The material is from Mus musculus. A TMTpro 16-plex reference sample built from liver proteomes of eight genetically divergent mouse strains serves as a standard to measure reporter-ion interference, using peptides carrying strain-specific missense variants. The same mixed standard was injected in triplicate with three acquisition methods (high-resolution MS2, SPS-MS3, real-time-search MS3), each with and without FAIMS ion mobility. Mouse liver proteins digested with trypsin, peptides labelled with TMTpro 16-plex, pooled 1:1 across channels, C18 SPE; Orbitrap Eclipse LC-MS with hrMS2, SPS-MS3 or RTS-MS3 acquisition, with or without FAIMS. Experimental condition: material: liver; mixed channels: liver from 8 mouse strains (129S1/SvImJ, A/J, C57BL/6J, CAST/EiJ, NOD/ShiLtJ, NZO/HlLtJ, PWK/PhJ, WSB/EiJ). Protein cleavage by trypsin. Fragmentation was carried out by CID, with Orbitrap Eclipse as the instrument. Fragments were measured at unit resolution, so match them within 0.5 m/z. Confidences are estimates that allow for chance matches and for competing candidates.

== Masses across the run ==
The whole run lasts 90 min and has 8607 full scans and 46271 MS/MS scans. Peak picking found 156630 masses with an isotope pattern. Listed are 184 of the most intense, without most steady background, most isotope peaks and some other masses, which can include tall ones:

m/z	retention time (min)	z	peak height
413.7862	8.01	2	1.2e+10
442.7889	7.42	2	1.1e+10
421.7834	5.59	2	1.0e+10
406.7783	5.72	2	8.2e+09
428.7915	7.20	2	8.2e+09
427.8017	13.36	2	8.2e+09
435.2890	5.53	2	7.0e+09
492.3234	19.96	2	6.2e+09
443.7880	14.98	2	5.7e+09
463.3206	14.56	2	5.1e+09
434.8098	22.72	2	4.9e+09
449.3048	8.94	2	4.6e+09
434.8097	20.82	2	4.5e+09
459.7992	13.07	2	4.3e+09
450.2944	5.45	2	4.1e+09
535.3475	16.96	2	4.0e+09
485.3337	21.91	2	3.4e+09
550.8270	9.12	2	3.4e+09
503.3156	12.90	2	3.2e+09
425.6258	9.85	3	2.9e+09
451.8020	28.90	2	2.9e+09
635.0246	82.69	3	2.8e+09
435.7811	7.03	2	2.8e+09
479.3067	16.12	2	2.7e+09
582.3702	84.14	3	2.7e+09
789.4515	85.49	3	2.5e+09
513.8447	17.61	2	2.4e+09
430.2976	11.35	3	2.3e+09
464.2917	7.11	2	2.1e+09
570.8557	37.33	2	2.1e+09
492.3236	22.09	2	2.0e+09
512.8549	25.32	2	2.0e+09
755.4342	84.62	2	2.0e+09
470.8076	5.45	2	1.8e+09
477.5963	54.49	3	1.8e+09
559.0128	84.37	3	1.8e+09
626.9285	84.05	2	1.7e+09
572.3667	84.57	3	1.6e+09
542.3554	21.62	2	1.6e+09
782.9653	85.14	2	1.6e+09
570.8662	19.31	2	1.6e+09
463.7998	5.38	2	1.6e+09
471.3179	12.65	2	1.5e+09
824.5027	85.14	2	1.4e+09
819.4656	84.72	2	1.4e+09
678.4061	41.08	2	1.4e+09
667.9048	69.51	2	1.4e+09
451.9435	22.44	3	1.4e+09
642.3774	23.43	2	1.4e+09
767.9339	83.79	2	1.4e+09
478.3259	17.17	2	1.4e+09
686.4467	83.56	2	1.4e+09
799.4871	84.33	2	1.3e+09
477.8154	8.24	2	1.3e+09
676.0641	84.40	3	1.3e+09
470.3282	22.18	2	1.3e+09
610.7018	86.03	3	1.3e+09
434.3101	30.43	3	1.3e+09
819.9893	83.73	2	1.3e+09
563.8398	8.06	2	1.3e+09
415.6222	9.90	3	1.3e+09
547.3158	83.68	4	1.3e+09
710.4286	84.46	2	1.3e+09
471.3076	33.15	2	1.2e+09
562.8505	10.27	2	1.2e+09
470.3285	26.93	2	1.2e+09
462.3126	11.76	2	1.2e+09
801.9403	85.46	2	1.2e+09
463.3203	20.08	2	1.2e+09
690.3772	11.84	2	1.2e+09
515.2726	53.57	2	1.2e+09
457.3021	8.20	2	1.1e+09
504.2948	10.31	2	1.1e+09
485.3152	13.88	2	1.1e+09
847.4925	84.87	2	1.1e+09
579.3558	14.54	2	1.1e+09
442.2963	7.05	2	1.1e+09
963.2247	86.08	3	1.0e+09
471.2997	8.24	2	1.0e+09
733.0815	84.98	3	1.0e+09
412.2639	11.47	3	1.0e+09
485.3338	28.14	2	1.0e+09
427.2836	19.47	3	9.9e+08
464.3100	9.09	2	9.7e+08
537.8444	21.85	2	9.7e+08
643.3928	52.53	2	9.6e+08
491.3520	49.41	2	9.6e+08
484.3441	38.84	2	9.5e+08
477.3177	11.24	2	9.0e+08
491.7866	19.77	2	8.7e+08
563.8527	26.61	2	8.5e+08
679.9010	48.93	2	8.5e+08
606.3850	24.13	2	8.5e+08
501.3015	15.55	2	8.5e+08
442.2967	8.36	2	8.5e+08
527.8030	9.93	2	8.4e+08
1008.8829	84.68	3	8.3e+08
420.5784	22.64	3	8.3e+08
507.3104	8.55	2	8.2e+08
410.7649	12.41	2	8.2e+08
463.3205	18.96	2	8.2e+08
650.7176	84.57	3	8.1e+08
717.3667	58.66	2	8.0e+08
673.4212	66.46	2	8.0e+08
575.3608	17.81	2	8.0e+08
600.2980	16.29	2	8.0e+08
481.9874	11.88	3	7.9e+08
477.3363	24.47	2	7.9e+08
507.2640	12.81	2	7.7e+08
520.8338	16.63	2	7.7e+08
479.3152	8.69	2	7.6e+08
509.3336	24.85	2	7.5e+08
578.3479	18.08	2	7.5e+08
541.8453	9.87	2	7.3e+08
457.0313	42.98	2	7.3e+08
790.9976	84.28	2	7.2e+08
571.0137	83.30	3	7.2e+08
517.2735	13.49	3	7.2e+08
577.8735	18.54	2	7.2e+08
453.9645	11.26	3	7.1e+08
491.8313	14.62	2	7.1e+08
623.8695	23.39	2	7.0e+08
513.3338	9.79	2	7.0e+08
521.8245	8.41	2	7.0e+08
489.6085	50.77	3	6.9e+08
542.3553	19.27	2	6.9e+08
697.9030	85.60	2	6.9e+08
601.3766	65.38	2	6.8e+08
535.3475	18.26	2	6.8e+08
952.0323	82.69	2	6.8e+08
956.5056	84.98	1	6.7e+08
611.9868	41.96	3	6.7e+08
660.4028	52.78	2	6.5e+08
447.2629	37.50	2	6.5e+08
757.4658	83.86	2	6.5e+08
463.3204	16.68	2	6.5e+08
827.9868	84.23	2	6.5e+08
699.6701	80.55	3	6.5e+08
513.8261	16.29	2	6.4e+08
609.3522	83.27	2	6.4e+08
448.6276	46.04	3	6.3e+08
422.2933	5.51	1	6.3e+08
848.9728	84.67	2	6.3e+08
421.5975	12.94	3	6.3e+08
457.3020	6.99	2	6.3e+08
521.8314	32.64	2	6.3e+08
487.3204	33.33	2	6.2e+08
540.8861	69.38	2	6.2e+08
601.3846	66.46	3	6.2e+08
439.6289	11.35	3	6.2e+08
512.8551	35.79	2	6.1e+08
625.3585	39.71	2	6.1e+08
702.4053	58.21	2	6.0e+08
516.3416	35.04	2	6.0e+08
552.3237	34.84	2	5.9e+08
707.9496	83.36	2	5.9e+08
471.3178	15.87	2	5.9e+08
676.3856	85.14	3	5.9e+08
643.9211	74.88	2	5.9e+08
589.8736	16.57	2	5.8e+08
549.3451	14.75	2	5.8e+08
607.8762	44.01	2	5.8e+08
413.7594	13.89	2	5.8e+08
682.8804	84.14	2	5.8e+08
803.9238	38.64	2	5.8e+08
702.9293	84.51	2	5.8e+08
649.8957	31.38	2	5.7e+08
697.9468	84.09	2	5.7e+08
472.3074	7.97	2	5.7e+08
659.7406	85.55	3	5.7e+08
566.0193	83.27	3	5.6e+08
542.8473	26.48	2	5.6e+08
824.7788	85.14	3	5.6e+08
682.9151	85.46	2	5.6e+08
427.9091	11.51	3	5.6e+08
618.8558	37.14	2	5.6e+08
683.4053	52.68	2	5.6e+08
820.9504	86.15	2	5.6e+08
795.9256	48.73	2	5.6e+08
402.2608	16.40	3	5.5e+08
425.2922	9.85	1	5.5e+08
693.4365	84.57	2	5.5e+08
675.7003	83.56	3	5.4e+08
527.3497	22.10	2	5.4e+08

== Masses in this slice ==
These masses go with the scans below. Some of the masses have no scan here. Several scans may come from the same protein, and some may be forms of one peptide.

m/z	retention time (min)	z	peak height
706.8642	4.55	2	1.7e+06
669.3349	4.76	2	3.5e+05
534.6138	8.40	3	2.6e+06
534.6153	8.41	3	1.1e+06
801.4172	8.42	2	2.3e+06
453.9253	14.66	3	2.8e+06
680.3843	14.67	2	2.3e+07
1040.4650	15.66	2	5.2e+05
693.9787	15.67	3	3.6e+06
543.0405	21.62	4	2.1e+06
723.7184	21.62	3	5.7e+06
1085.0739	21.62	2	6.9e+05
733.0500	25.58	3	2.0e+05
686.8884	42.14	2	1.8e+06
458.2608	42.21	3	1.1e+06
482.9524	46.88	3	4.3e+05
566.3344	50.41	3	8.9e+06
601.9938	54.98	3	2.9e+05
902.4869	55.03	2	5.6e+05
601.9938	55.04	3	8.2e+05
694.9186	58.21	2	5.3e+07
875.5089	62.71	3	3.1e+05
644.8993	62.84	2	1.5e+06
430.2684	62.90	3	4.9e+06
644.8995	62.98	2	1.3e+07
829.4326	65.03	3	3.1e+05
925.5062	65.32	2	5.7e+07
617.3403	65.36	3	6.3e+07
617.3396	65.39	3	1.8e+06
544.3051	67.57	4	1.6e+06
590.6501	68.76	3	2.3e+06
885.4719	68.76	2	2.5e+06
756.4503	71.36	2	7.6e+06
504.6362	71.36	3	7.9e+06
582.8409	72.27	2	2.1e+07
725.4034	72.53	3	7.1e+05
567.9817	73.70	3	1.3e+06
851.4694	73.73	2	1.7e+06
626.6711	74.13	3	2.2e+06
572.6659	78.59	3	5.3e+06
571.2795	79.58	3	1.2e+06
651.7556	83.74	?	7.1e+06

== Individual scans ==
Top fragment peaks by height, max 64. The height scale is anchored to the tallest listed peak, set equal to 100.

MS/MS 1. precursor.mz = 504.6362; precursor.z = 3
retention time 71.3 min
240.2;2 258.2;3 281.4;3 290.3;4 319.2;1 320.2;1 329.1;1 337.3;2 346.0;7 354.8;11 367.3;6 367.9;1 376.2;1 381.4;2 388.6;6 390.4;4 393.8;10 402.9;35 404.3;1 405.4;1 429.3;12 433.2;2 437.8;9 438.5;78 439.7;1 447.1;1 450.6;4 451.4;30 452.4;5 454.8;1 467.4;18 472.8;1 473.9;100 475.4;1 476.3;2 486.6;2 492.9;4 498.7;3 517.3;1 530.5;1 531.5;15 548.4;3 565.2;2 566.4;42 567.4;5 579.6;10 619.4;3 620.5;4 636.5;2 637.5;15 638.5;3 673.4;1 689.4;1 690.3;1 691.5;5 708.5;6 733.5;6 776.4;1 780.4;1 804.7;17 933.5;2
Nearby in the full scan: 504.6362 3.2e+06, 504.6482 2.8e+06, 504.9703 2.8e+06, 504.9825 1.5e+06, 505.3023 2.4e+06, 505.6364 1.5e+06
Assigned peaks:
- 451.4: y1 +K[+304.2071]
- 566.4: y2 +D
- 637.5: y3 +A
- 708.5: y4 +A
- 354.8: y4++
- 390.4: y5++ +A
- 733.5: b4
- 367.3: b4++
- 804.7: b5 +A
- 402.9: b5++
- 438.5: b6++ +A
- 473.9: b7++ +A
- 531.5: b8++ +D
- 548.4: y2-H2O
- 619.4: y3-H2O
- 691.5: y4-NH3
- 437.8: y6-H2O++
- 393.8: b5-H2O++
- 429.3: b6-H2O++
- 452.4: y1 M+1
- 567.4: y2 M+1
- 638.5: y3 M+1
Putative peptide: [+304.2071]-DSILAAADK[+304.2071] [99%]
Source protein: Kynurenine/alpha-aminoadipate aminotransferase, mitochondrial (Aadat, Q9WVM8)

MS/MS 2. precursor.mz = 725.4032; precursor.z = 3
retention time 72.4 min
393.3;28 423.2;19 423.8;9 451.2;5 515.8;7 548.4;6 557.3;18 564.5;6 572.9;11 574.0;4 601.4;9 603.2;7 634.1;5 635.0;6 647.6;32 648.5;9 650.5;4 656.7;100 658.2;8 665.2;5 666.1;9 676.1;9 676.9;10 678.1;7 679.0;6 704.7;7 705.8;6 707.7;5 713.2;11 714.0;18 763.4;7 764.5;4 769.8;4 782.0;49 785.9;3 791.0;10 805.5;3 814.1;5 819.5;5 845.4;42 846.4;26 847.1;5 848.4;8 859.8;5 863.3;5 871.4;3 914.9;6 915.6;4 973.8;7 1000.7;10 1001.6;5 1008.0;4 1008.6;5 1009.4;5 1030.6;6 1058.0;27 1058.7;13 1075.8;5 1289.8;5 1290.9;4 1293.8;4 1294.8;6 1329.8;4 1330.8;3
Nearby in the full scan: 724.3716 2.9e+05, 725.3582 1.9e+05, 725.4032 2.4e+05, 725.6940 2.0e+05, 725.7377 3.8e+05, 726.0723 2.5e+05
Assigned peaks:
- 451.2: y1 +K[+304.2071]
- 548.4: y2 +D[-18.0106]
- 845.4: y5 +PEA
- 423.2: y5++
- 572.9: y8++ +PTT
- 1329.8: b11
- 656.7: b11-H2O++
- 601.4: y9++ or y3-H2O
- 846.4: y5 M+1
- 1330.8: b11 M+1
Putative peptide: [+304.2071]-IIAEGANGPTTPEAD[-18.0106]K[+304.2071] [35%]
Source protein: Glutamate dehydrogenase 1, mitochondrial (Glud1, P26443), if the peptide is right

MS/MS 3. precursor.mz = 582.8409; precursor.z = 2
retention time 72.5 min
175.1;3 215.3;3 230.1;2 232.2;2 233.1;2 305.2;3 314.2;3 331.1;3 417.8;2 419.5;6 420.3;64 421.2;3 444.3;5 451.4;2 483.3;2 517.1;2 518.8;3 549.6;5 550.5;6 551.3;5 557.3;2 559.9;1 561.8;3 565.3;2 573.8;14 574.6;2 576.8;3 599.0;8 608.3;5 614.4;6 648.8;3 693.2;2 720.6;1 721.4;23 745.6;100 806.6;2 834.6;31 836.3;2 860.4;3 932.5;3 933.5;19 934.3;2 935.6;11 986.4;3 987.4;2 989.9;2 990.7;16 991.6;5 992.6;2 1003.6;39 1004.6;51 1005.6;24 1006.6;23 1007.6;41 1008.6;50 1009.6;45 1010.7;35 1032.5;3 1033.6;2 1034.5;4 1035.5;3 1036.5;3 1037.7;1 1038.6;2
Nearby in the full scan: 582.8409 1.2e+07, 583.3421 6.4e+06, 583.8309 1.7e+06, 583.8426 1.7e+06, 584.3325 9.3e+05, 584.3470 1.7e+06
Assigned peaks:
- 175.1: y1 +R
- 232.2: y2 +G
- 444.3: y4 +LV
- 557.3: y5 +L
- 614.4: y6 +G
- 745.6: y7 +M
- 420.3: b1 +[+304.2071]-D
- 551.3: b2 +M
- 608.3: b3 +G
- 721.4: b4 +L
- 834.6: b5 +L
- 933.5: b6 +V
- 990.7: b7 +G
- 314.2: y3-NH3
- 573.8: precursor-H2O++
- 421.2: b1 M+1
- 934.3: b6 M+1
- 991.6: b7 M+1
Putative peptide: [+304.2071]-DMGLLVGR [99%]
Source protein: Alanine--glyoxylate aminotransferase 2, mitochondrial (Agxt2, Q3UEG6)

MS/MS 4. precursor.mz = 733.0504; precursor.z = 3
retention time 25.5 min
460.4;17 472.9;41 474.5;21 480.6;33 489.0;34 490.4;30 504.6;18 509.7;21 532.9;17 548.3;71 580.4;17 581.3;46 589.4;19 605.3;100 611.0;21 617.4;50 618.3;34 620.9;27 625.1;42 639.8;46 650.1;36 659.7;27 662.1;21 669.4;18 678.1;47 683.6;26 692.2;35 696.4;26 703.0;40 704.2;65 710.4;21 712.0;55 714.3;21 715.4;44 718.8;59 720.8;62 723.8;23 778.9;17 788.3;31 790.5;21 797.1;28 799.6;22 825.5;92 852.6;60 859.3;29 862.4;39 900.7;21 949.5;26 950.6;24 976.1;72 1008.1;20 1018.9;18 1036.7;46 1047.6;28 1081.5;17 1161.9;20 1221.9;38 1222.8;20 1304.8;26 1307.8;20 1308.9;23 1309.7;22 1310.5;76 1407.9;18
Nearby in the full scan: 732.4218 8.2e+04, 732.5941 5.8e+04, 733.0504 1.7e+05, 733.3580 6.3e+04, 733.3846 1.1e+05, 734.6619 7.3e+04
Assigned peaks:
- 548.3: y2 +PK[+304.2071]
- 605.3: y3 +G
- 790.5: y5 +GQ
- 460.4: y6++ +E
- 1047.6: y8 +AG
- 581.3: y10++ +GG
- 625.1: y11++ +S
- 692.2: b4
- 862.4: b6 +GL
- 949.5: b7 +S
- 639.8: b12++
- 704.2: b13++ +E
- 797.1: b15++ +GQ
- 825.5: b16++ +G
- 715.4: y4-H2O
- 723.8: b14-H2O++
Putative peptide: [+304.2071]-SQGS[+27.9949]GLSSGGAGEGQGPK[+304.2071] [75%] or [+304.2071]-SQGSGLS[+27.9949]SGGAGEGQGPK[+304.2071] [10%]
Source protein: Bifunctional glutamate/proline--tRNA ligase (Eprs1, Q8CGC7), if the peptide is right

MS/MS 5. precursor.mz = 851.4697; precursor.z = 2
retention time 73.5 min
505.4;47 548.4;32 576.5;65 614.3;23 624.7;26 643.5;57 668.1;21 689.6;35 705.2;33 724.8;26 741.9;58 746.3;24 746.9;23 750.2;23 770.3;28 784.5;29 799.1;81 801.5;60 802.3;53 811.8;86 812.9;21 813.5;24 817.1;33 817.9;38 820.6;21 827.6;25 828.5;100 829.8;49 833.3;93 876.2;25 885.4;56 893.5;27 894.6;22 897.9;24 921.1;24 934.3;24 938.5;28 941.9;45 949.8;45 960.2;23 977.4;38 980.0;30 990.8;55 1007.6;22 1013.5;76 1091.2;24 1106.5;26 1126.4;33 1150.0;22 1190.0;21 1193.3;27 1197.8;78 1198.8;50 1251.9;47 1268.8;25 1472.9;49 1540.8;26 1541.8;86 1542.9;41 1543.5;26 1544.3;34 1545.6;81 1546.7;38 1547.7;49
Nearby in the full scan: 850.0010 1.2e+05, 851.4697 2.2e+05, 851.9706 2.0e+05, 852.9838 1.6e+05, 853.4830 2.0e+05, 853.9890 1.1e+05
Assigned peaks:
- 828.5: y4
- 885.4: y5 +G
- 1013.5: y7 +GA
- 1126.4: y8 +L
- 1197.8: y9 +A
- 1268.8: y10 +A
- 505.4: b2 +[+304.2071]-EA
- 576.5: b3 +A
- 689.6: b4 +L
- 746.3: b5 +G
- 1251.9: b10
- 938.5: y6-H2O
- 548.4: a3
- 1198.8: y9 M+1
Putative peptide: [+304.2071]-EAALGAGFS[+27.9949]DK[+304.2071] [85%]
Source protein: Trifunctional enzyme subunit beta, mitochondrial (Hadhb, Q99JY0)

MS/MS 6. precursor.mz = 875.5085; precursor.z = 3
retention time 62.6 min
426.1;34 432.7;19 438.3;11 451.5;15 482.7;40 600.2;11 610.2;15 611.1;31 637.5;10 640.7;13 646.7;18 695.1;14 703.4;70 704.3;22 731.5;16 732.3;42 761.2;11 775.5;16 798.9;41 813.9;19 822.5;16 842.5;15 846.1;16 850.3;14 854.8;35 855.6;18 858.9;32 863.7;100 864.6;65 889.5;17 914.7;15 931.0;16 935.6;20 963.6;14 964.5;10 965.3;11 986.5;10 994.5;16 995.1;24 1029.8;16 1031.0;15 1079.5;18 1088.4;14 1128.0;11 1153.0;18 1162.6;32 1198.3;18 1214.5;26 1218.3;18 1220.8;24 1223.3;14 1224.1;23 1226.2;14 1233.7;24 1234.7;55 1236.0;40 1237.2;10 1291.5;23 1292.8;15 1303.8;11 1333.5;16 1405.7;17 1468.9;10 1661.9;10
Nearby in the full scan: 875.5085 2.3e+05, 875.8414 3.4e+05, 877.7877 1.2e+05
Assigned peaks:
- 451.5: y1 +K[+304.2071]
- 637.5: y3 +AD
- 863.7: y5 +PE
- 1162.6: y8 +PTT
- 610.2: y9++ +G
- 1333.5: y10 +N
- 731.5: y12++ +GA
- 1661.9: y14 +AE
- 426.1: b2++ +[+304.2071]-K[+304.2071]I
- 963.6: b3 +I
- 1220.8: b6 +AEG
- 611.1: b6++
- 646.7: b7++ +A
- 1405.7: b8 +N
- 732.3: b9++ +G
- 994.5: b14++
- 482.7: b3++ or y6++
- 935.6: a3 or y16-H2O++
- 864.6: y5 M+1
Putative peptide: [+304.2071]-K[+304.2071]IIAEGANGPTTPEADK[+304.2071] [99%]
Source protein: Glutamate dehydrogenase 1, mitochondrial (Glud1, P26443)

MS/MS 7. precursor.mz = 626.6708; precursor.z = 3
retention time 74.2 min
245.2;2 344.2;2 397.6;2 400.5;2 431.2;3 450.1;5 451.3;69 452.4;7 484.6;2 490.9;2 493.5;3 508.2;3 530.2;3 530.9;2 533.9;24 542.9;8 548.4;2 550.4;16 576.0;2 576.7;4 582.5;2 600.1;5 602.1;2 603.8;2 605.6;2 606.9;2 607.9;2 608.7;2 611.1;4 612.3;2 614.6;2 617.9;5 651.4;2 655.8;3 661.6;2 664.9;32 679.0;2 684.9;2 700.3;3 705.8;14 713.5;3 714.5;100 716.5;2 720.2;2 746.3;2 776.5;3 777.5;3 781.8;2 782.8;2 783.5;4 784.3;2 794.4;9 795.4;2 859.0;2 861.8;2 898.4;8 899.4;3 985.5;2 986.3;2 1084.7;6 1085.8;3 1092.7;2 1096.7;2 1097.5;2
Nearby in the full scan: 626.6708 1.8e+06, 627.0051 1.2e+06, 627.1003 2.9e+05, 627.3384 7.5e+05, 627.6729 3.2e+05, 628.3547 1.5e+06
Assigned peaks:
- 451.3: y1 +K[+304.2071]
- 550.4: y2 +V
- 794.4: y4 +DE
- 898.4: b5
- 985.5: b6 +S
- 1084.7: b7 +V
- 542.9: b7++
- 664.9: b9++ +DE
- 714.5: b10++ +V
- 776.5: y4-H2O
- 777.5: y4-NH3
- 533.9: b7-H2O++
- 705.8: y10++ or b10-H2O++
- 452.4: y1 M+1
- 795.4: y4 M+1
- 899.4: b5 M+1
- 1085.8: b7 M+1
Putative peptide: [+304.2071]-YS[+27.9949]TDVSVDEVK[+304.2071] [50%] or [+304.2071]-YST[+27.9949]DVSVDEVK[+304.2071] [40%]
Source protein: Glutamate dehydrogenase 1, mitochondrial (Glud1, P26443)

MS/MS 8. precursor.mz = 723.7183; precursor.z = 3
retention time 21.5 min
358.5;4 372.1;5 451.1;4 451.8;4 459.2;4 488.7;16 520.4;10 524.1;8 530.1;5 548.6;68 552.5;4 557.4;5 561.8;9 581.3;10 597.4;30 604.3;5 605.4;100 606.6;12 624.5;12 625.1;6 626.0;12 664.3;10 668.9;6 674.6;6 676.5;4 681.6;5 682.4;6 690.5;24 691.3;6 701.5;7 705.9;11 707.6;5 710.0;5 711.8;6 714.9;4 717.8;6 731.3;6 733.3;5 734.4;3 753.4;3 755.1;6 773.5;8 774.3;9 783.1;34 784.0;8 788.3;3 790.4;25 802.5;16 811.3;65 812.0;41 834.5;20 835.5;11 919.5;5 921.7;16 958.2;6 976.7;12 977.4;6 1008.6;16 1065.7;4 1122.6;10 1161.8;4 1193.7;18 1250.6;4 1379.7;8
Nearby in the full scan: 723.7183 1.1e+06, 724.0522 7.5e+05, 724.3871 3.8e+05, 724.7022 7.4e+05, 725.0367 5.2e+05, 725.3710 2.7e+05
Assigned peaks:
- 548.6: y2 +PK[+304.2071]
- 605.4: y3 +G
- 790.4: y5 +GQ
- 919.5: y6 +E
- 976.7: y7 +G
- 488.7: y7++
- 1161.8: y10 +GGA
- 581.3: y10++
- 625.1: y11++ +S
- 753.4: y14++ +GLS
- 520.4: b2 +[+304.2071]-SQ
- 664.3: b4 +GS
- 834.5: b6 +GL
- 921.7: b7 +S
- 1008.6: b8 +S
- 1065.7: b9 +G
- 1122.6: b10 +G
- 561.8: b10++
- 1193.7: b11 +A
- 597.4: b11++
- 1250.6: b12 +G
- 626.0: b12++
- 1379.7: b13 +E
- 690.5: b13++
- 783.1: b15++ +GQ
- 811.3: b16++ +G
- 773.5: y5-NH3
- 710.0: b14-H2O++
- 802.5: b16-H2O++
- 606.6: y3 M+1
- 835.5: b6 M+1
Putative peptide: [+304.2071]-SQGSGLSSGGAGEGQGPK[+304.2071] [99%]
Source protein: Bifunctional glutamate/proline--tRNA ligase (Eprs1, Q8CGC7)

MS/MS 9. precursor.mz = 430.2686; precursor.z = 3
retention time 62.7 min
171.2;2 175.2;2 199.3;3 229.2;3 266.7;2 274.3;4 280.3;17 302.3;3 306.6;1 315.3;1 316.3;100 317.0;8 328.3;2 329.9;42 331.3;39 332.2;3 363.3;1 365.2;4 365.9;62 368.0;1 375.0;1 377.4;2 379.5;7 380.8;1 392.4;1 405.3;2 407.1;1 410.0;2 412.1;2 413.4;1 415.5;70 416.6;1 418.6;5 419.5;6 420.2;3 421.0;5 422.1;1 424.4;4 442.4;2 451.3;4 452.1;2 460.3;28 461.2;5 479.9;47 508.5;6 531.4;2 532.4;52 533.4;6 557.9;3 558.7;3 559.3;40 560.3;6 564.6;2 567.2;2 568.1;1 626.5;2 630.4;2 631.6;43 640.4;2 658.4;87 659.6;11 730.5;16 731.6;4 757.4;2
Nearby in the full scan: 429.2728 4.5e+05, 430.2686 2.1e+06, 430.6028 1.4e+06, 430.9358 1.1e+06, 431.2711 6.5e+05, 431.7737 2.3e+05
Assigned peaks:
- 274.3: y2 +VR
- 331.3: y3 +G
- 460.3: y4 +E
- 559.3: y5 +V
- 280.3: y5++
- 658.4: y6 +V
- 329.9: y6++
- 379.5: y7++ +V
- 532.4: b2 +[+304.2071]-NI
- 631.6: b3 +V
- 316.3: b3++
- 730.5: b4 +V
- 365.9: b4++
- 415.5: b5++ +V
- 479.9: b6++ +E
- 508.5: b7++ +G
- 557.9: b8++ +V
- 461.2: y4 M+1
- 533.4: b2 M+1
- 560.3: y5 M+1
- 659.6: y6 M+1
- 731.6: b4 M+1
Putative peptide: [+304.2071]-NIVVVEGVR [99%]
Source protein: Trifunctional enzyme subunit beta, mitochondrial (Hadhb, Q99JY0)

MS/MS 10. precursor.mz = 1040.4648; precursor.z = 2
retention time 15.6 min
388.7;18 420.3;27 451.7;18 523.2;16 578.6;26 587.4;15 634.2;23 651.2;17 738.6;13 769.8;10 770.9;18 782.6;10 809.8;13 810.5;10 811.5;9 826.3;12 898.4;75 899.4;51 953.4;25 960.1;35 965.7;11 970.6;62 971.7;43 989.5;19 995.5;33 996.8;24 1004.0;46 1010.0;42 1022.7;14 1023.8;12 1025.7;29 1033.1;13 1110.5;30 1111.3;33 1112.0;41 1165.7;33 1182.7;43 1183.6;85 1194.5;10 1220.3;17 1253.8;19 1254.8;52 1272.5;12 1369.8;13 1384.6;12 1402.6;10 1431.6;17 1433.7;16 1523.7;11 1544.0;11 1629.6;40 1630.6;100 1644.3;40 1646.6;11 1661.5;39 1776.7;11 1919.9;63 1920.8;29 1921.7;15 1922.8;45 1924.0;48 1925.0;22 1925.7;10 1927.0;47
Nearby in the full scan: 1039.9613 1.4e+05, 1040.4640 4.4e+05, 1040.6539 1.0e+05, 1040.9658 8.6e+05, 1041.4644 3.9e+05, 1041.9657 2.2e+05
Assigned peaks:
- 810.5: y4
- 970.6: y5 +C[+57.0215]
- 1182.7: y7 +PD
- 1253.8: y8 +A
- 420.3: b1 +[+304.2071]-D
- 898.4: b5
- 995.5: b6 +P
- 1110.5: b7 +D
- 1629.6: b11
- 1402.6: a9
- 899.4: b5 M+1
- 971.7: y5 M+1
Putative peptide: [+304.2071]-DC[+57.0215]SC[+57.0215]APDC[+57.0215]C[+57.0215]QAK[+304.2071] [99%]
Source protein: Alanine--glyoxylate aminotransferase 2, mitochondrial (Agxt2, Q3UEG6)

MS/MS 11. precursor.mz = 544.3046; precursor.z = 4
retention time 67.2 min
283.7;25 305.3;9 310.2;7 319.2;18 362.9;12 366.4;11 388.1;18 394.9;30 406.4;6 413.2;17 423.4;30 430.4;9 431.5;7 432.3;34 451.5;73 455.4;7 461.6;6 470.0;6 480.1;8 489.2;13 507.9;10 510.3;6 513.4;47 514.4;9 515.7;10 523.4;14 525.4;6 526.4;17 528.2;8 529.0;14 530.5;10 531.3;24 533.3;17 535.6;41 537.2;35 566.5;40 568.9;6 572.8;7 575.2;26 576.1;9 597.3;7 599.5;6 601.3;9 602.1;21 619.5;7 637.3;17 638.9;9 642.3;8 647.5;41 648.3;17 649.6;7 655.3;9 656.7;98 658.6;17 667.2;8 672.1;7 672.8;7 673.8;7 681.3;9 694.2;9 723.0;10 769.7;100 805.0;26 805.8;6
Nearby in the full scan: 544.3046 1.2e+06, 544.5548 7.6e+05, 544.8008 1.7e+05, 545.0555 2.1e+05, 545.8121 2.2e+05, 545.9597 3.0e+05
Assigned peaks: -
Putative peptide: unidentified

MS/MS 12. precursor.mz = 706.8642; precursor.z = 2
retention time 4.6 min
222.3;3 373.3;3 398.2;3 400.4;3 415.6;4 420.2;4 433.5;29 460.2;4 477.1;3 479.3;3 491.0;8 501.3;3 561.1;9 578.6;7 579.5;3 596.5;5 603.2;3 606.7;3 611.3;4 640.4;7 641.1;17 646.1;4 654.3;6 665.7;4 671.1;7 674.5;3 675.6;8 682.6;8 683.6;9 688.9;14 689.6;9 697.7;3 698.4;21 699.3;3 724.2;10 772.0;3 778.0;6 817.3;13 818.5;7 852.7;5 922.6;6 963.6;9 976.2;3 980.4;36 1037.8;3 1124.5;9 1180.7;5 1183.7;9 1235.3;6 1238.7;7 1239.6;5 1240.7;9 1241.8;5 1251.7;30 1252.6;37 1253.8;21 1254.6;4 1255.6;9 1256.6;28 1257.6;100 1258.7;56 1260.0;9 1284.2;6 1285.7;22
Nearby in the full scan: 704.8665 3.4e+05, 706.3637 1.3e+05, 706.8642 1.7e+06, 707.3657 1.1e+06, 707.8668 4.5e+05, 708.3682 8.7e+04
Assigned peaks:
- 724.2: y7
- 980.4: y9 +QQ
- 561.1: b2 +[+304.2071]-QQ
- 817.3: b4 +QQ
- 1124.5: b7 +YGS
Putative peptide: [+304.2071]-QQQQYGSGGR [99%]
Source protein: Heterogeneous nuclear ribonucleoprotein A/B (Hnrnpab, Q99020)

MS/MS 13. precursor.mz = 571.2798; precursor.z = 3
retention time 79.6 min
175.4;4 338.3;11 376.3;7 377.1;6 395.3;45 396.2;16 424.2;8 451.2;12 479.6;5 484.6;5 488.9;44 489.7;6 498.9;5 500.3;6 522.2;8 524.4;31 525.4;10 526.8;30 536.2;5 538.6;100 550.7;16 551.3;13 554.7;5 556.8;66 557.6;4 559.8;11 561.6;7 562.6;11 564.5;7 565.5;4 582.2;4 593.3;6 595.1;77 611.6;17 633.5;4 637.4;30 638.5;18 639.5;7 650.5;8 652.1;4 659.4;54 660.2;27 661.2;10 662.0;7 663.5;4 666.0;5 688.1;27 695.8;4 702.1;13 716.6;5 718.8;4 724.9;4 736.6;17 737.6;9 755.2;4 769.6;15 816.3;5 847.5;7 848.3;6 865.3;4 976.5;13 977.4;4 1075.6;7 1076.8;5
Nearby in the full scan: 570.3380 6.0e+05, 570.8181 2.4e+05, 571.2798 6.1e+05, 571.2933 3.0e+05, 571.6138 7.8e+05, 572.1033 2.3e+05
Assigned peaks:
- 338.3: y2 +YR
- 395.3: y3 +G
- 524.4: y4 +E
- 637.4: y5 +I
- 736.6: y6 +V
- 847.5: b5
- 976.5: b6 +E
- 488.9: b6++
- 1075.6: b7 +V
- 538.6: b7++
- 595.1: b8++ +I
- 659.4: b9++ +E
- 688.1: b10++ +G
- 769.6: b11++ +Y
- 650.5: b9-H2O++
- 396.2: y3 M+1
- 525.4: y4 M+1
- 737.6: y6 M+1
- 977.4: b6 M+1
Putative peptide: [+304.2071]-D[-18.0106]DGSWEVIEGYR [30%] or [+304.2071]-DD[-18.0106]GSWEVIEGYR [30%] or [+304.2071]-DDGS[-18.0106]WEVIEGYR [20%] or [+304.2071]-DDGSWE[-18.0106]VIEGYR [5%]
Source protein: Glutamate dehydrogenase 1, mitochondrial (Glud1, P26443)

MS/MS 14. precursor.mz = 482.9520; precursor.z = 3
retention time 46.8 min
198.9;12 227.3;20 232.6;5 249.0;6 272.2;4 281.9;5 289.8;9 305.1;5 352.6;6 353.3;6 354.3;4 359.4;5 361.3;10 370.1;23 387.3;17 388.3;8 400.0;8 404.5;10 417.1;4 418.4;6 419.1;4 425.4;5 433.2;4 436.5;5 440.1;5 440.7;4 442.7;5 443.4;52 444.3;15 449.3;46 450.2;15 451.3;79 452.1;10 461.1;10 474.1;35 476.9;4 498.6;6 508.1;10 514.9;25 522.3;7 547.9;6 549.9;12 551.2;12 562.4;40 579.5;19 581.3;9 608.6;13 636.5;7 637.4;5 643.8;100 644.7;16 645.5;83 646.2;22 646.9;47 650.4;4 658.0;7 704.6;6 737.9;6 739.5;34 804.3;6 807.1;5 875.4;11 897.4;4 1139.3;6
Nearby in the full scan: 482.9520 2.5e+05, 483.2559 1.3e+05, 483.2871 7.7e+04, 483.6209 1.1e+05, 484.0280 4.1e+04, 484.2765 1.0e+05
Assigned peaks:
- 451.3: y1 +K[+304.2071]
- 404.5: b1 +[+304.2071]-V
- 608.6: b3 +GF
- 739.5: b4 +M
- 370.1: b4++
- 897.4: b6 +TG
- 449.3: b6++
- 443.4: b2-H2O
- 361.3: b4-H2O++
- 444.3: b2-H2O M+1
Putative peptide: [+304.2071]-VGFMTGPK[+304.2071] isolated at M+2 [90%]
Source protein: Kynurenine/alpha-aminoadipate aminotransferase, mitochondrial (Aadat, Q9WVM8)

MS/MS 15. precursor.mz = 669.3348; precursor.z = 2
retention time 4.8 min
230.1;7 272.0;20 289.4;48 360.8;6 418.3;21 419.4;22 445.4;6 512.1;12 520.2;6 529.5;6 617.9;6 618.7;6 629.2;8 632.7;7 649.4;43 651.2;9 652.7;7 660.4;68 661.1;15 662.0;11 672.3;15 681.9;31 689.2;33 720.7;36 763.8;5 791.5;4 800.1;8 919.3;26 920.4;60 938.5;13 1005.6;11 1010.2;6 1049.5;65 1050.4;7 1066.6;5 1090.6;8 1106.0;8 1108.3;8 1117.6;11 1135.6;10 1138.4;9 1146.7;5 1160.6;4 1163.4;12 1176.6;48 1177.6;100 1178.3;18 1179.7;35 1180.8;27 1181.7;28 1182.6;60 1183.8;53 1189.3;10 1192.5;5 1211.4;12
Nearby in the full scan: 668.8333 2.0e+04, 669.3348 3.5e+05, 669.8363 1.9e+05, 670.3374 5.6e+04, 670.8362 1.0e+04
Assigned peaks:
- 289.4: y2 +NR
- 418.3: y3 +E
- 689.2: y6 +AAE
- 919.3: y8 +TE
- 419.4: b1 +[+304.2071]-N
- 520.2: b2 +T
- 649.4: b3 +E
- 791.5: b5 +AA
- 920.4: b6 +E
- 1049.5: b7 +E
- 1163.4: b8 +N
- 529.5: y4-H2O
- 672.3: y6-NH3
- 1146.7: b8-NH3
- 1135.6: a8
- 660.4: precursor-H2O++
- 1050.4: b7 M+1
Putative peptide: [+304.2071]-NTEAAEENR [99%]
Source protein: Protein diaphanous homolog 2 (Diaph2, O70566)

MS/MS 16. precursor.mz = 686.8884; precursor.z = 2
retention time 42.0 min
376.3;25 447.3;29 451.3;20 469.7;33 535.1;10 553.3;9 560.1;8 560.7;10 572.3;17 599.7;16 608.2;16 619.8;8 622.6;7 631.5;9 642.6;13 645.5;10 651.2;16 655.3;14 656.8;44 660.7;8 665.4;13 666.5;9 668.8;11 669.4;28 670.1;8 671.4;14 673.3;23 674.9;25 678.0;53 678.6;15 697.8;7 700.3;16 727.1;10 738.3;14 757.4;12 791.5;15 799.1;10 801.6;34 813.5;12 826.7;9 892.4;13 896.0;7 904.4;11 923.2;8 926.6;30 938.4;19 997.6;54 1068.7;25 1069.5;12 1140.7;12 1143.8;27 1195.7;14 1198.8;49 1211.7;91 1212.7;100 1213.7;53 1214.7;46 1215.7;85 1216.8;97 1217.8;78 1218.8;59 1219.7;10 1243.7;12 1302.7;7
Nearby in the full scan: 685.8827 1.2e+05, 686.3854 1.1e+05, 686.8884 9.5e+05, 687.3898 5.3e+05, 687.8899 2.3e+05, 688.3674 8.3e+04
Assigned peaks:
- 572.3: y4
- 700.3: y5 +Q
- 813.5: y6 +I
- 926.6: y7 +L
- 997.6: y8 +A
- 376.3: b1 +[+304.2071]-A
- 447.3: b2 +A
- 801.6: b5 +LIQ
- 1198.8: b8 +HME
- 645.5: a4
- 678.0: precursor-H2O++
Putative peptide: [+304.2071]-AALIQHMER [99%]
Source protein: Alanine--glyoxylate aminotransferase 2, mitochondrial (Agxt2, Q3UEG6)

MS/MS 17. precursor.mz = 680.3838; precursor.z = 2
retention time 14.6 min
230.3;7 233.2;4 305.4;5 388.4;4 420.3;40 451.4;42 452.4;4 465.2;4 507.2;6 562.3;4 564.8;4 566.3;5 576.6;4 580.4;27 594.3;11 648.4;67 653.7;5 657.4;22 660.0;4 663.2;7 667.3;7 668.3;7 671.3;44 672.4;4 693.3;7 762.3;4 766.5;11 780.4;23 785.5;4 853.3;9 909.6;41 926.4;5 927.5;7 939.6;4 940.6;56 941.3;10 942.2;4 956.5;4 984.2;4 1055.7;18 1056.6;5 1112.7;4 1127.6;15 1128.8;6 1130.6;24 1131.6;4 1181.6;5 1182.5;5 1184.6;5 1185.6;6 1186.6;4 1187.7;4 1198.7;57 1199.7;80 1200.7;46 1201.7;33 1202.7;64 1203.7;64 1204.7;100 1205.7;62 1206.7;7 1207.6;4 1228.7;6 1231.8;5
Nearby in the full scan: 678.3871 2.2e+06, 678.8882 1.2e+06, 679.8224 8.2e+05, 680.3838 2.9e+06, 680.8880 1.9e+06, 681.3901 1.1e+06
Assigned peaks:
- 451.4: y1 +K[+304.2071]
- 580.4: y2 +E
- 766.5: y4 +SV
- 853.3: y5 +S
- 940.6: y6 +S
- 420.3: b1 +[+304.2071]-D
- 507.2: b2 +S
- 594.3: b3 +S
- 780.4: b5 +SV
- 909.6: b6 +E
- 562.3: y2-H2O
- 566.3: a3
- 671.3: precursor-H2O++
- 452.4: y1 M+1
Putative peptide: [+304.2071]-DSSSVEK[+304.2071] [95%]
Source protein: Heterogeneous nuclear ribonucleoprotein A/B (Hnrnpab, Q99020)

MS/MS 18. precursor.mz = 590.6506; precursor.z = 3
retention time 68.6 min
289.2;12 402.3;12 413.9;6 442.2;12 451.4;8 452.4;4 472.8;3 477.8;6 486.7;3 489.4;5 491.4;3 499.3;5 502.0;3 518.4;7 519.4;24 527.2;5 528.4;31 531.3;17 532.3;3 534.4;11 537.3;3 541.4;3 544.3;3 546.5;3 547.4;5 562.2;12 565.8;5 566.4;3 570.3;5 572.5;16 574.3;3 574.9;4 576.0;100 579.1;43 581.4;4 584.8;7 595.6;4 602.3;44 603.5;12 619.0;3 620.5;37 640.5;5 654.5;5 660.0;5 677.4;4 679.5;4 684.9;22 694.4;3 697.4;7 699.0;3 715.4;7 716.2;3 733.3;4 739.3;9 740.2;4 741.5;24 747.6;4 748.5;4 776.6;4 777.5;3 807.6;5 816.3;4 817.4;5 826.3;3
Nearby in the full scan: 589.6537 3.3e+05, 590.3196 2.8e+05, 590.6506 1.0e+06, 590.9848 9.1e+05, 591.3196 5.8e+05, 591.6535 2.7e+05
Assigned peaks:
- 289.2: y2 +NR
- 402.3: y3 +L
- 531.3: y4 +E
- 602.3: y5 +A
- 715.4: y6 +L
- 537.3: y9++ +EQT
- 534.4: b2 +[+304.2071]-TQ
- 697.4: b3 +Y
- 826.3: b4 +E
- 528.4: b6++ +QT
- 620.5: b8++ +LA
- 684.9: b9++ +E
- 741.5: b10++ +L
- 519.4: b6-H2O++
- 576.0: b7-H2O++
- 532.3: y4 M+1
- 603.5: y5 M+1
Putative peptide: [+304.2071]-TQYEQTLAELNR [99%]
Source protein: Protein kinase C and casein kinase II substrate protein 3 (Pacsin3, Q99JB8)

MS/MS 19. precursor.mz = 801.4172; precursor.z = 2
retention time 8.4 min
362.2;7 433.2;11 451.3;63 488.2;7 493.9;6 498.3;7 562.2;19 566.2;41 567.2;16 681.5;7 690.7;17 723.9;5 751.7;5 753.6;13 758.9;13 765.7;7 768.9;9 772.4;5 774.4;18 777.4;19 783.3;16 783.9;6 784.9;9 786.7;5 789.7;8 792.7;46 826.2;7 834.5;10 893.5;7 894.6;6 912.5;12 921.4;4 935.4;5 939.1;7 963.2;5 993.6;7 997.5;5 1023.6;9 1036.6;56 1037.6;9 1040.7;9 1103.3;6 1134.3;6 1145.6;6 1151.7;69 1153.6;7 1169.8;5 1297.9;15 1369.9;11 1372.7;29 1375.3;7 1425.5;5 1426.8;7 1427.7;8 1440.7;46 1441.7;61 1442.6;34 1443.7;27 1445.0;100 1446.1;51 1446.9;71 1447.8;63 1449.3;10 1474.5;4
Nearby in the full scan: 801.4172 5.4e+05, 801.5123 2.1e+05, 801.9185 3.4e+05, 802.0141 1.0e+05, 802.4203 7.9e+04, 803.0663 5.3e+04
Assigned peaks:
- 451.3: y1 +K[+304.2071]
- 566.2: y2 +D
- 681.5: y3 +D
- 912.5: y6 +SGS
- 1040.7: y7 +Q
- 362.2: b1 +[+304.2071]-G
- 433.2: b2 +A
- 562.2: b3 +E
- 777.4: b5 +QS
- 834.5: b6 +G
- 921.4: b7 +S
- 1036.6: b8 +D
- 1151.7: b9 +D
- 1134.3: b9-NH3
- 792.7: precursor-H2O++
- 567.2: y2 M+1
- 1037.6: b8 M+1
Putative peptide: [+304.2071]-GAEQSGSDDK[+304.2071] [99%]
Source protein: Acyl-CoA-binding domain-containing protein 5 (Acbd5, Q5XG73)

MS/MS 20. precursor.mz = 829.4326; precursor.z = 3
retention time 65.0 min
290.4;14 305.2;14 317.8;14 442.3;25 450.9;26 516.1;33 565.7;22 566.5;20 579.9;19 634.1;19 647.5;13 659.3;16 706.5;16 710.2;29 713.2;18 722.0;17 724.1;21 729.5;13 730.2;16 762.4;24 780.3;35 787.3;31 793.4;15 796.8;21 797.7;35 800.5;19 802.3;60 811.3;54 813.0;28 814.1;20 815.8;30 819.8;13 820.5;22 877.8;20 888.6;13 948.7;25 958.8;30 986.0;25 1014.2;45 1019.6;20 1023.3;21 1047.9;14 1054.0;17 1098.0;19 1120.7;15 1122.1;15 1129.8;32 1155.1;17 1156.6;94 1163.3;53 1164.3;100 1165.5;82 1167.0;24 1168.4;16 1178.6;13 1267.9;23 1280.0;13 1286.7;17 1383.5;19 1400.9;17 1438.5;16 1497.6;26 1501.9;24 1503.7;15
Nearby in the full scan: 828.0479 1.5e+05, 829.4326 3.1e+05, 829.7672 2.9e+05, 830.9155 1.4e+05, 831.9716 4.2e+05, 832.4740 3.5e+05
Assigned peaks:
- 290.4: y2 +DR
- 516.1: y4 +PE
- 948.7: y5 +K[+304.2071]
- 1019.6: y6 +A
- 1120.7: y7 +T
- 1267.9: y8 +F
- 958.8: y14++
- 1023.3: y15++ +E
- 442.3: b1 +[+304.2071]-H
- 450.9: b5++
- 986.0: b12++
- 1156.6: b15++ +PED
Putative peptide: [+304.2071]-HEEEAFTAFTAK[+304.2071]PEDR [99%]
Source protein: Small ribosomal subunit protein mS34 (Mrps34, Q9JIK9)

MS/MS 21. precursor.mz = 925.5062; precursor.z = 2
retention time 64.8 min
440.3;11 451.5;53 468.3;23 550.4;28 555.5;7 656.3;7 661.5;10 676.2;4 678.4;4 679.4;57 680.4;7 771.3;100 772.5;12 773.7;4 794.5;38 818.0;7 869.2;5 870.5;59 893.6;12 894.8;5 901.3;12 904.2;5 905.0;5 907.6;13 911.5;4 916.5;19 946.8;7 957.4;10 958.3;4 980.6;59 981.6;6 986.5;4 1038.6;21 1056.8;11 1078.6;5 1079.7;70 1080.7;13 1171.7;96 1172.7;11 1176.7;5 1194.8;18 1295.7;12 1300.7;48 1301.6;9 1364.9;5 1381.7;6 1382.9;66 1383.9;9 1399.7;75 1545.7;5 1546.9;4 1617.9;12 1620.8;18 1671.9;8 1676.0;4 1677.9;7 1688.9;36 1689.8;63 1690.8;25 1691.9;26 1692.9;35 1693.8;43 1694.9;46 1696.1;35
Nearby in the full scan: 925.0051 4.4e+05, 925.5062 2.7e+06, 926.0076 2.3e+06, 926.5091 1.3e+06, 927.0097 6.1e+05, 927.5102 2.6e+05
Assigned peaks:
- 451.5: y1 +K[+304.2071]
- 550.4: y2 +V
- 679.4: y3 +E
- 794.5: y4 +D
- 893.6: y5 +V
- 980.6: y6 +S
- 1079.7: y7 +V
- 1194.8: y8 +D
- 1295.7: y9 +T
- 1382.9: y10 +S
- 468.3: b1 +[+304.2071]-Y
- 555.5: b2 +S
- 771.3: b4 +TD
- 870.5: b5 +V
- 957.4: b6 +S
- 1056.8: b7 +V
- 1171.7: b8 +D
- 1300.7: b9 +E
- 1399.7: b10 +V
- 661.5: y3-H2O
- 1176.7: y8-H2O
- 1364.9: y10-H2O
- 1038.6: b7-H2O
- 1381.7: b10-H2O
- 440.3: a1
- 916.5: precursor-H2O++
- 680.4: y3 M+1
- 772.5: b4 M+1
- 958.3: b6 M+1
- 981.6: y6 M+1
- 1080.7: y7 M+1
- 1172.7: b8 M+1
- 1301.6: b9 M+1
- 1383.9: y10 M+1
Putative peptide: [+304.2071]-YSTDVSVDEVK[+304.2071] [99%]
Source protein: Glutamate dehydrogenase 1, mitochondrial (Glud1, P26443)

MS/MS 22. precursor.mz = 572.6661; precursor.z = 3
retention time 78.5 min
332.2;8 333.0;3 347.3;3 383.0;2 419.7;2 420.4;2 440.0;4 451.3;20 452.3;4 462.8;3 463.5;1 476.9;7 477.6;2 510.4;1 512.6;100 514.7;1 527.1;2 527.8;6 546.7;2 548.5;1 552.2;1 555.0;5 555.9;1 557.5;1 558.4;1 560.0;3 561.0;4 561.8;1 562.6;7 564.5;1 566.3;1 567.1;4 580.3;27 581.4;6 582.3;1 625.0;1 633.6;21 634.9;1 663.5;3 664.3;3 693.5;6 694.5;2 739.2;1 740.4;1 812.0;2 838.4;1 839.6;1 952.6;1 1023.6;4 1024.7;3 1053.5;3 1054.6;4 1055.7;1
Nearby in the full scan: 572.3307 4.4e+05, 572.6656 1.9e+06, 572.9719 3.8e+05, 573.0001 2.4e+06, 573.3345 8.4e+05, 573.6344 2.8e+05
Assigned peaks:
- 451.3: y1 +K[+304.2071]
- 580.3: y2 +E
- 693.5: y3 +I
- 347.3: y3++
- 440.0: y5++ +NA
- 476.9: b6++
- 1023.6: b7 +A
- 512.6: b7++
- 633.6: b9++ +IE
- 452.3: y1 M+1
- 581.4: y2 M+1
- 694.5: y3 M+1
Putative peptide: [+304.2071]-T[+27.9949]AAYVNAIEK[+304.2071] [70%]
Source protein: Glutamate dehydrogenase 1, mitochondrial (Glud1, P26443), if the peptide is right

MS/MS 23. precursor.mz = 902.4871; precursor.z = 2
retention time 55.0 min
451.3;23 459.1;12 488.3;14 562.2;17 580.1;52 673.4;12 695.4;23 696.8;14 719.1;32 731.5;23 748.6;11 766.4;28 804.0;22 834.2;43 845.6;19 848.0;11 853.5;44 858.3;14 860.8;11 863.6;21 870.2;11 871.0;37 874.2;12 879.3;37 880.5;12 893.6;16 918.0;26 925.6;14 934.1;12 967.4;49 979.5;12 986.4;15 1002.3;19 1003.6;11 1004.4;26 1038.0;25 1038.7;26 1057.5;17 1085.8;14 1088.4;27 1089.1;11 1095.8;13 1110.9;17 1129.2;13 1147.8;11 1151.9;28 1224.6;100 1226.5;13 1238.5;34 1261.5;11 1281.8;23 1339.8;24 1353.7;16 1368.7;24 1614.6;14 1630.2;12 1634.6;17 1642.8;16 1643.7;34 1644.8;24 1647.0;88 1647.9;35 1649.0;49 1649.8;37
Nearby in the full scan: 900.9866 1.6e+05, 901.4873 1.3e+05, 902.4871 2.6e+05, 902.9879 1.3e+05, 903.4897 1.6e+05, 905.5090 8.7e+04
Assigned peaks:
- 451.3: y1 +K[+304.2071]
- 580.1: y2 +E
- 695.4: y3 +D
- 925.6: y5 +TE
- 1038.7: y6 +I
- 1238.5: y8 +SI
- 1339.8: y9 +T
- 766.4: b4
- 879.3: b5 +I
- 1224.6: b8 +TED
- 1353.7: b9 +E
- 748.6: b4-H2O
- 893.6: precursor-H2O++
Putative peptide: [+304.2071]-C[+57.0215]TSIITEDEK[+304.2071] [99%]
Source protein: Acid ceramidase (Asah1, Q9WV54)

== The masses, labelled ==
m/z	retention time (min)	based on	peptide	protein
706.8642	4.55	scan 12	[+304.2071]-QQQQYGSGGR	Hnrnpab
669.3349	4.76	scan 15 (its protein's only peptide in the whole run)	[+304.2071]-NTEAAEENR	Diaph2 (rests on one peptide)
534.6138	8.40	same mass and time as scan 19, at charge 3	[+304.2071]-GAEQSGSDDK[+304.2071]	Acbd5
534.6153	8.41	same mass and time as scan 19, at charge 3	[+304.2071]-GAEQSGSDDK[+304.2071]	Acbd5
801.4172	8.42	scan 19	[+304.2071]-GAEQSGSDDK[+304.2071]	Acbd5
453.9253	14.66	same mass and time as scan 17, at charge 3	[+304.2071]-DSSSVEK[+304.2071]	Hnrnpab
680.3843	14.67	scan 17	[+304.2071]-DSSSVEK[+304.2071]	Hnrnpab
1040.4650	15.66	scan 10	[+304.2071]-DC[+57.0215]SC[+57.0215]APDC[+57.0215]C[+57.0215]QAK[+304.2071]	Agxt2
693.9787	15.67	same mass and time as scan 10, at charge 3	[+304.2071]-DC[+57.0215]SC[+57.0215]APDC[+57.0215]C[+57.0215]QAK[+304.2071]	Agxt2
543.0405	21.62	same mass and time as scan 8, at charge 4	[+304.2071]-SQGSGLSSGGAGEGQGPK[+304.2071]	Eprs1
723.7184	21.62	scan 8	[+304.2071]-SQGSGLSSGGAGEGQGPK[+304.2071]	Eprs1
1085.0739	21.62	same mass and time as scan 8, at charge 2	[+304.2071]-SQGSGLSSGGAGEGQGPK[+304.2071]	Eprs1
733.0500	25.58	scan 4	[+304.2071]-SQGS[+27.9949]GLSSGGAGEGQGPK[+304.2071] (uncertain)	Eprs1, if the peptide is right
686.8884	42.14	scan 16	[+304.2071]-AALIQHMER	Agxt2
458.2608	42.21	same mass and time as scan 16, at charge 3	[+304.2071]-AALIQHMER	Agxt2
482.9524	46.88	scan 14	[+304.2071]-VGFMTGPK[+304.2071] isolated at M+2	Aadat
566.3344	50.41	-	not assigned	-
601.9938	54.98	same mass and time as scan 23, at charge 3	[+304.2071]-C[+57.0215]TSIITEDEK[+304.2071]	Asah1
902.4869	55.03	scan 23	[+304.2071]-C[+57.0215]TSIITEDEK[+304.2071]	Asah1
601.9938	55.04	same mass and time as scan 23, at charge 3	[+304.2071]-C[+57.0215]TSIITEDEK[+304.2071]	Asah1
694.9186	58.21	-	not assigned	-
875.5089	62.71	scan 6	[+304.2071]-K[+304.2071]IIAEGANGPTTPEADK[+304.2071]	Glud1
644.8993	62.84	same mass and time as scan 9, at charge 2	[+304.2071]-NIVVVEGVR	Hadhb
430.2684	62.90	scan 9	[+304.2071]-NIVVVEGVR	Hadhb
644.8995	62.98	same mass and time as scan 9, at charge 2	[+304.2071]-NIVVVEGVR	Hadhb
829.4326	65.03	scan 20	[+304.2071]-HEEEAFTAFTAK[+304.2071]PEDR	Mrps34
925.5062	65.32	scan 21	[+304.2071]-YSTDVSVDEVK[+304.2071]	Glud1
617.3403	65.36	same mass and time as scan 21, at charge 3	[+304.2071]-YSTDVSVDEVK[+304.2071]	Glud1
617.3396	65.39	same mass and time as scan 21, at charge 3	[+304.2071]-YSTDVSVDEVK[+304.2071]	Glud1
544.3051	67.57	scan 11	not assigned	-
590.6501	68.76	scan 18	[+304.2071]-TQYEQTLAELNR	Pacsin3
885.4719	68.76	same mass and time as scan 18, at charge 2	[+304.2071]-TQYEQTLAELNR	Pacsin3
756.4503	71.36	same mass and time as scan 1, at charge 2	[+304.2071]-DSILAAADK[+304.2071]	Aadat
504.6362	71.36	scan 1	[+304.2071]-DSILAAADK[+304.2071]	Aadat
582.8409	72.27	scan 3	[+304.2071]-DMGLLVGR	Agxt2
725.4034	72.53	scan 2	[+304.2071]-IIAEGANGPTTPEAD[-18.0106]K[+304.2071] (only a guess)	Glud1, if the peptide is right
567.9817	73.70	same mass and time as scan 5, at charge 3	[+304.2071]-EAALGAGFS[+27.9949]DK[+304.2071]	Hadhb
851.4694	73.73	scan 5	[+304.2071]-EAALGAGFS[+27.9949]DK[+304.2071]	Hadhb
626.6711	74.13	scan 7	[+304.2071]-YS[+27.9949]TDVSVDEVK[+304.2071] (site uncertain)	Glud1
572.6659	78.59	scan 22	[+304.2071]-T[+27.9949]AAYVNAIEK[+304.2071] (uncertain)	Glud1, if the peptide is right
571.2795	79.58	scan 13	[+304.2071]-D[-18.0106]DGSWEVIEGYR (site uncertain)	Glud1
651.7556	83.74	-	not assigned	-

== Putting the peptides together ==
- Scans 1 and 14: 2 peptides of Kynurenine/alpha-aminoadipate aminotransferase, mitochondrial (Aadat, Q9WVM8). These scans cover residues 271-278 and 331-339 of its 425 residues.
- Scans 3, 10 and 16: 3 peptides of Alanine--glyoxylate aminotransferase 2, mitochondrial (Agxt2, Q3UEG6). These scans cover residues 250-261, 465-472 and 502-510 of its 513 residues.
- Scans 5 and 9: 2 peptides of Trifunctional enzyme subunit beta, mitochondrial (Hadhb, Q99JY0). These scans cover residues 54-62 and 119-129 of its 475 residues.
- Scans 6, 7, 13 and 21: 3 peptides of Glutamate dehydrogenase 1, mitochondrial (Glud1, P26443). These scans cover residues 125-136, 152-162 and 399-415 of its 558 residues. Scans 2 and 22 may belong here too.
- Scans 12 and 17: 2 peptides of Heterogeneous nuclear ribonucleoprotein A/B (Hnrnpab, Q99020). These scans cover residues 125-131 and 241-250 of its 285 residues.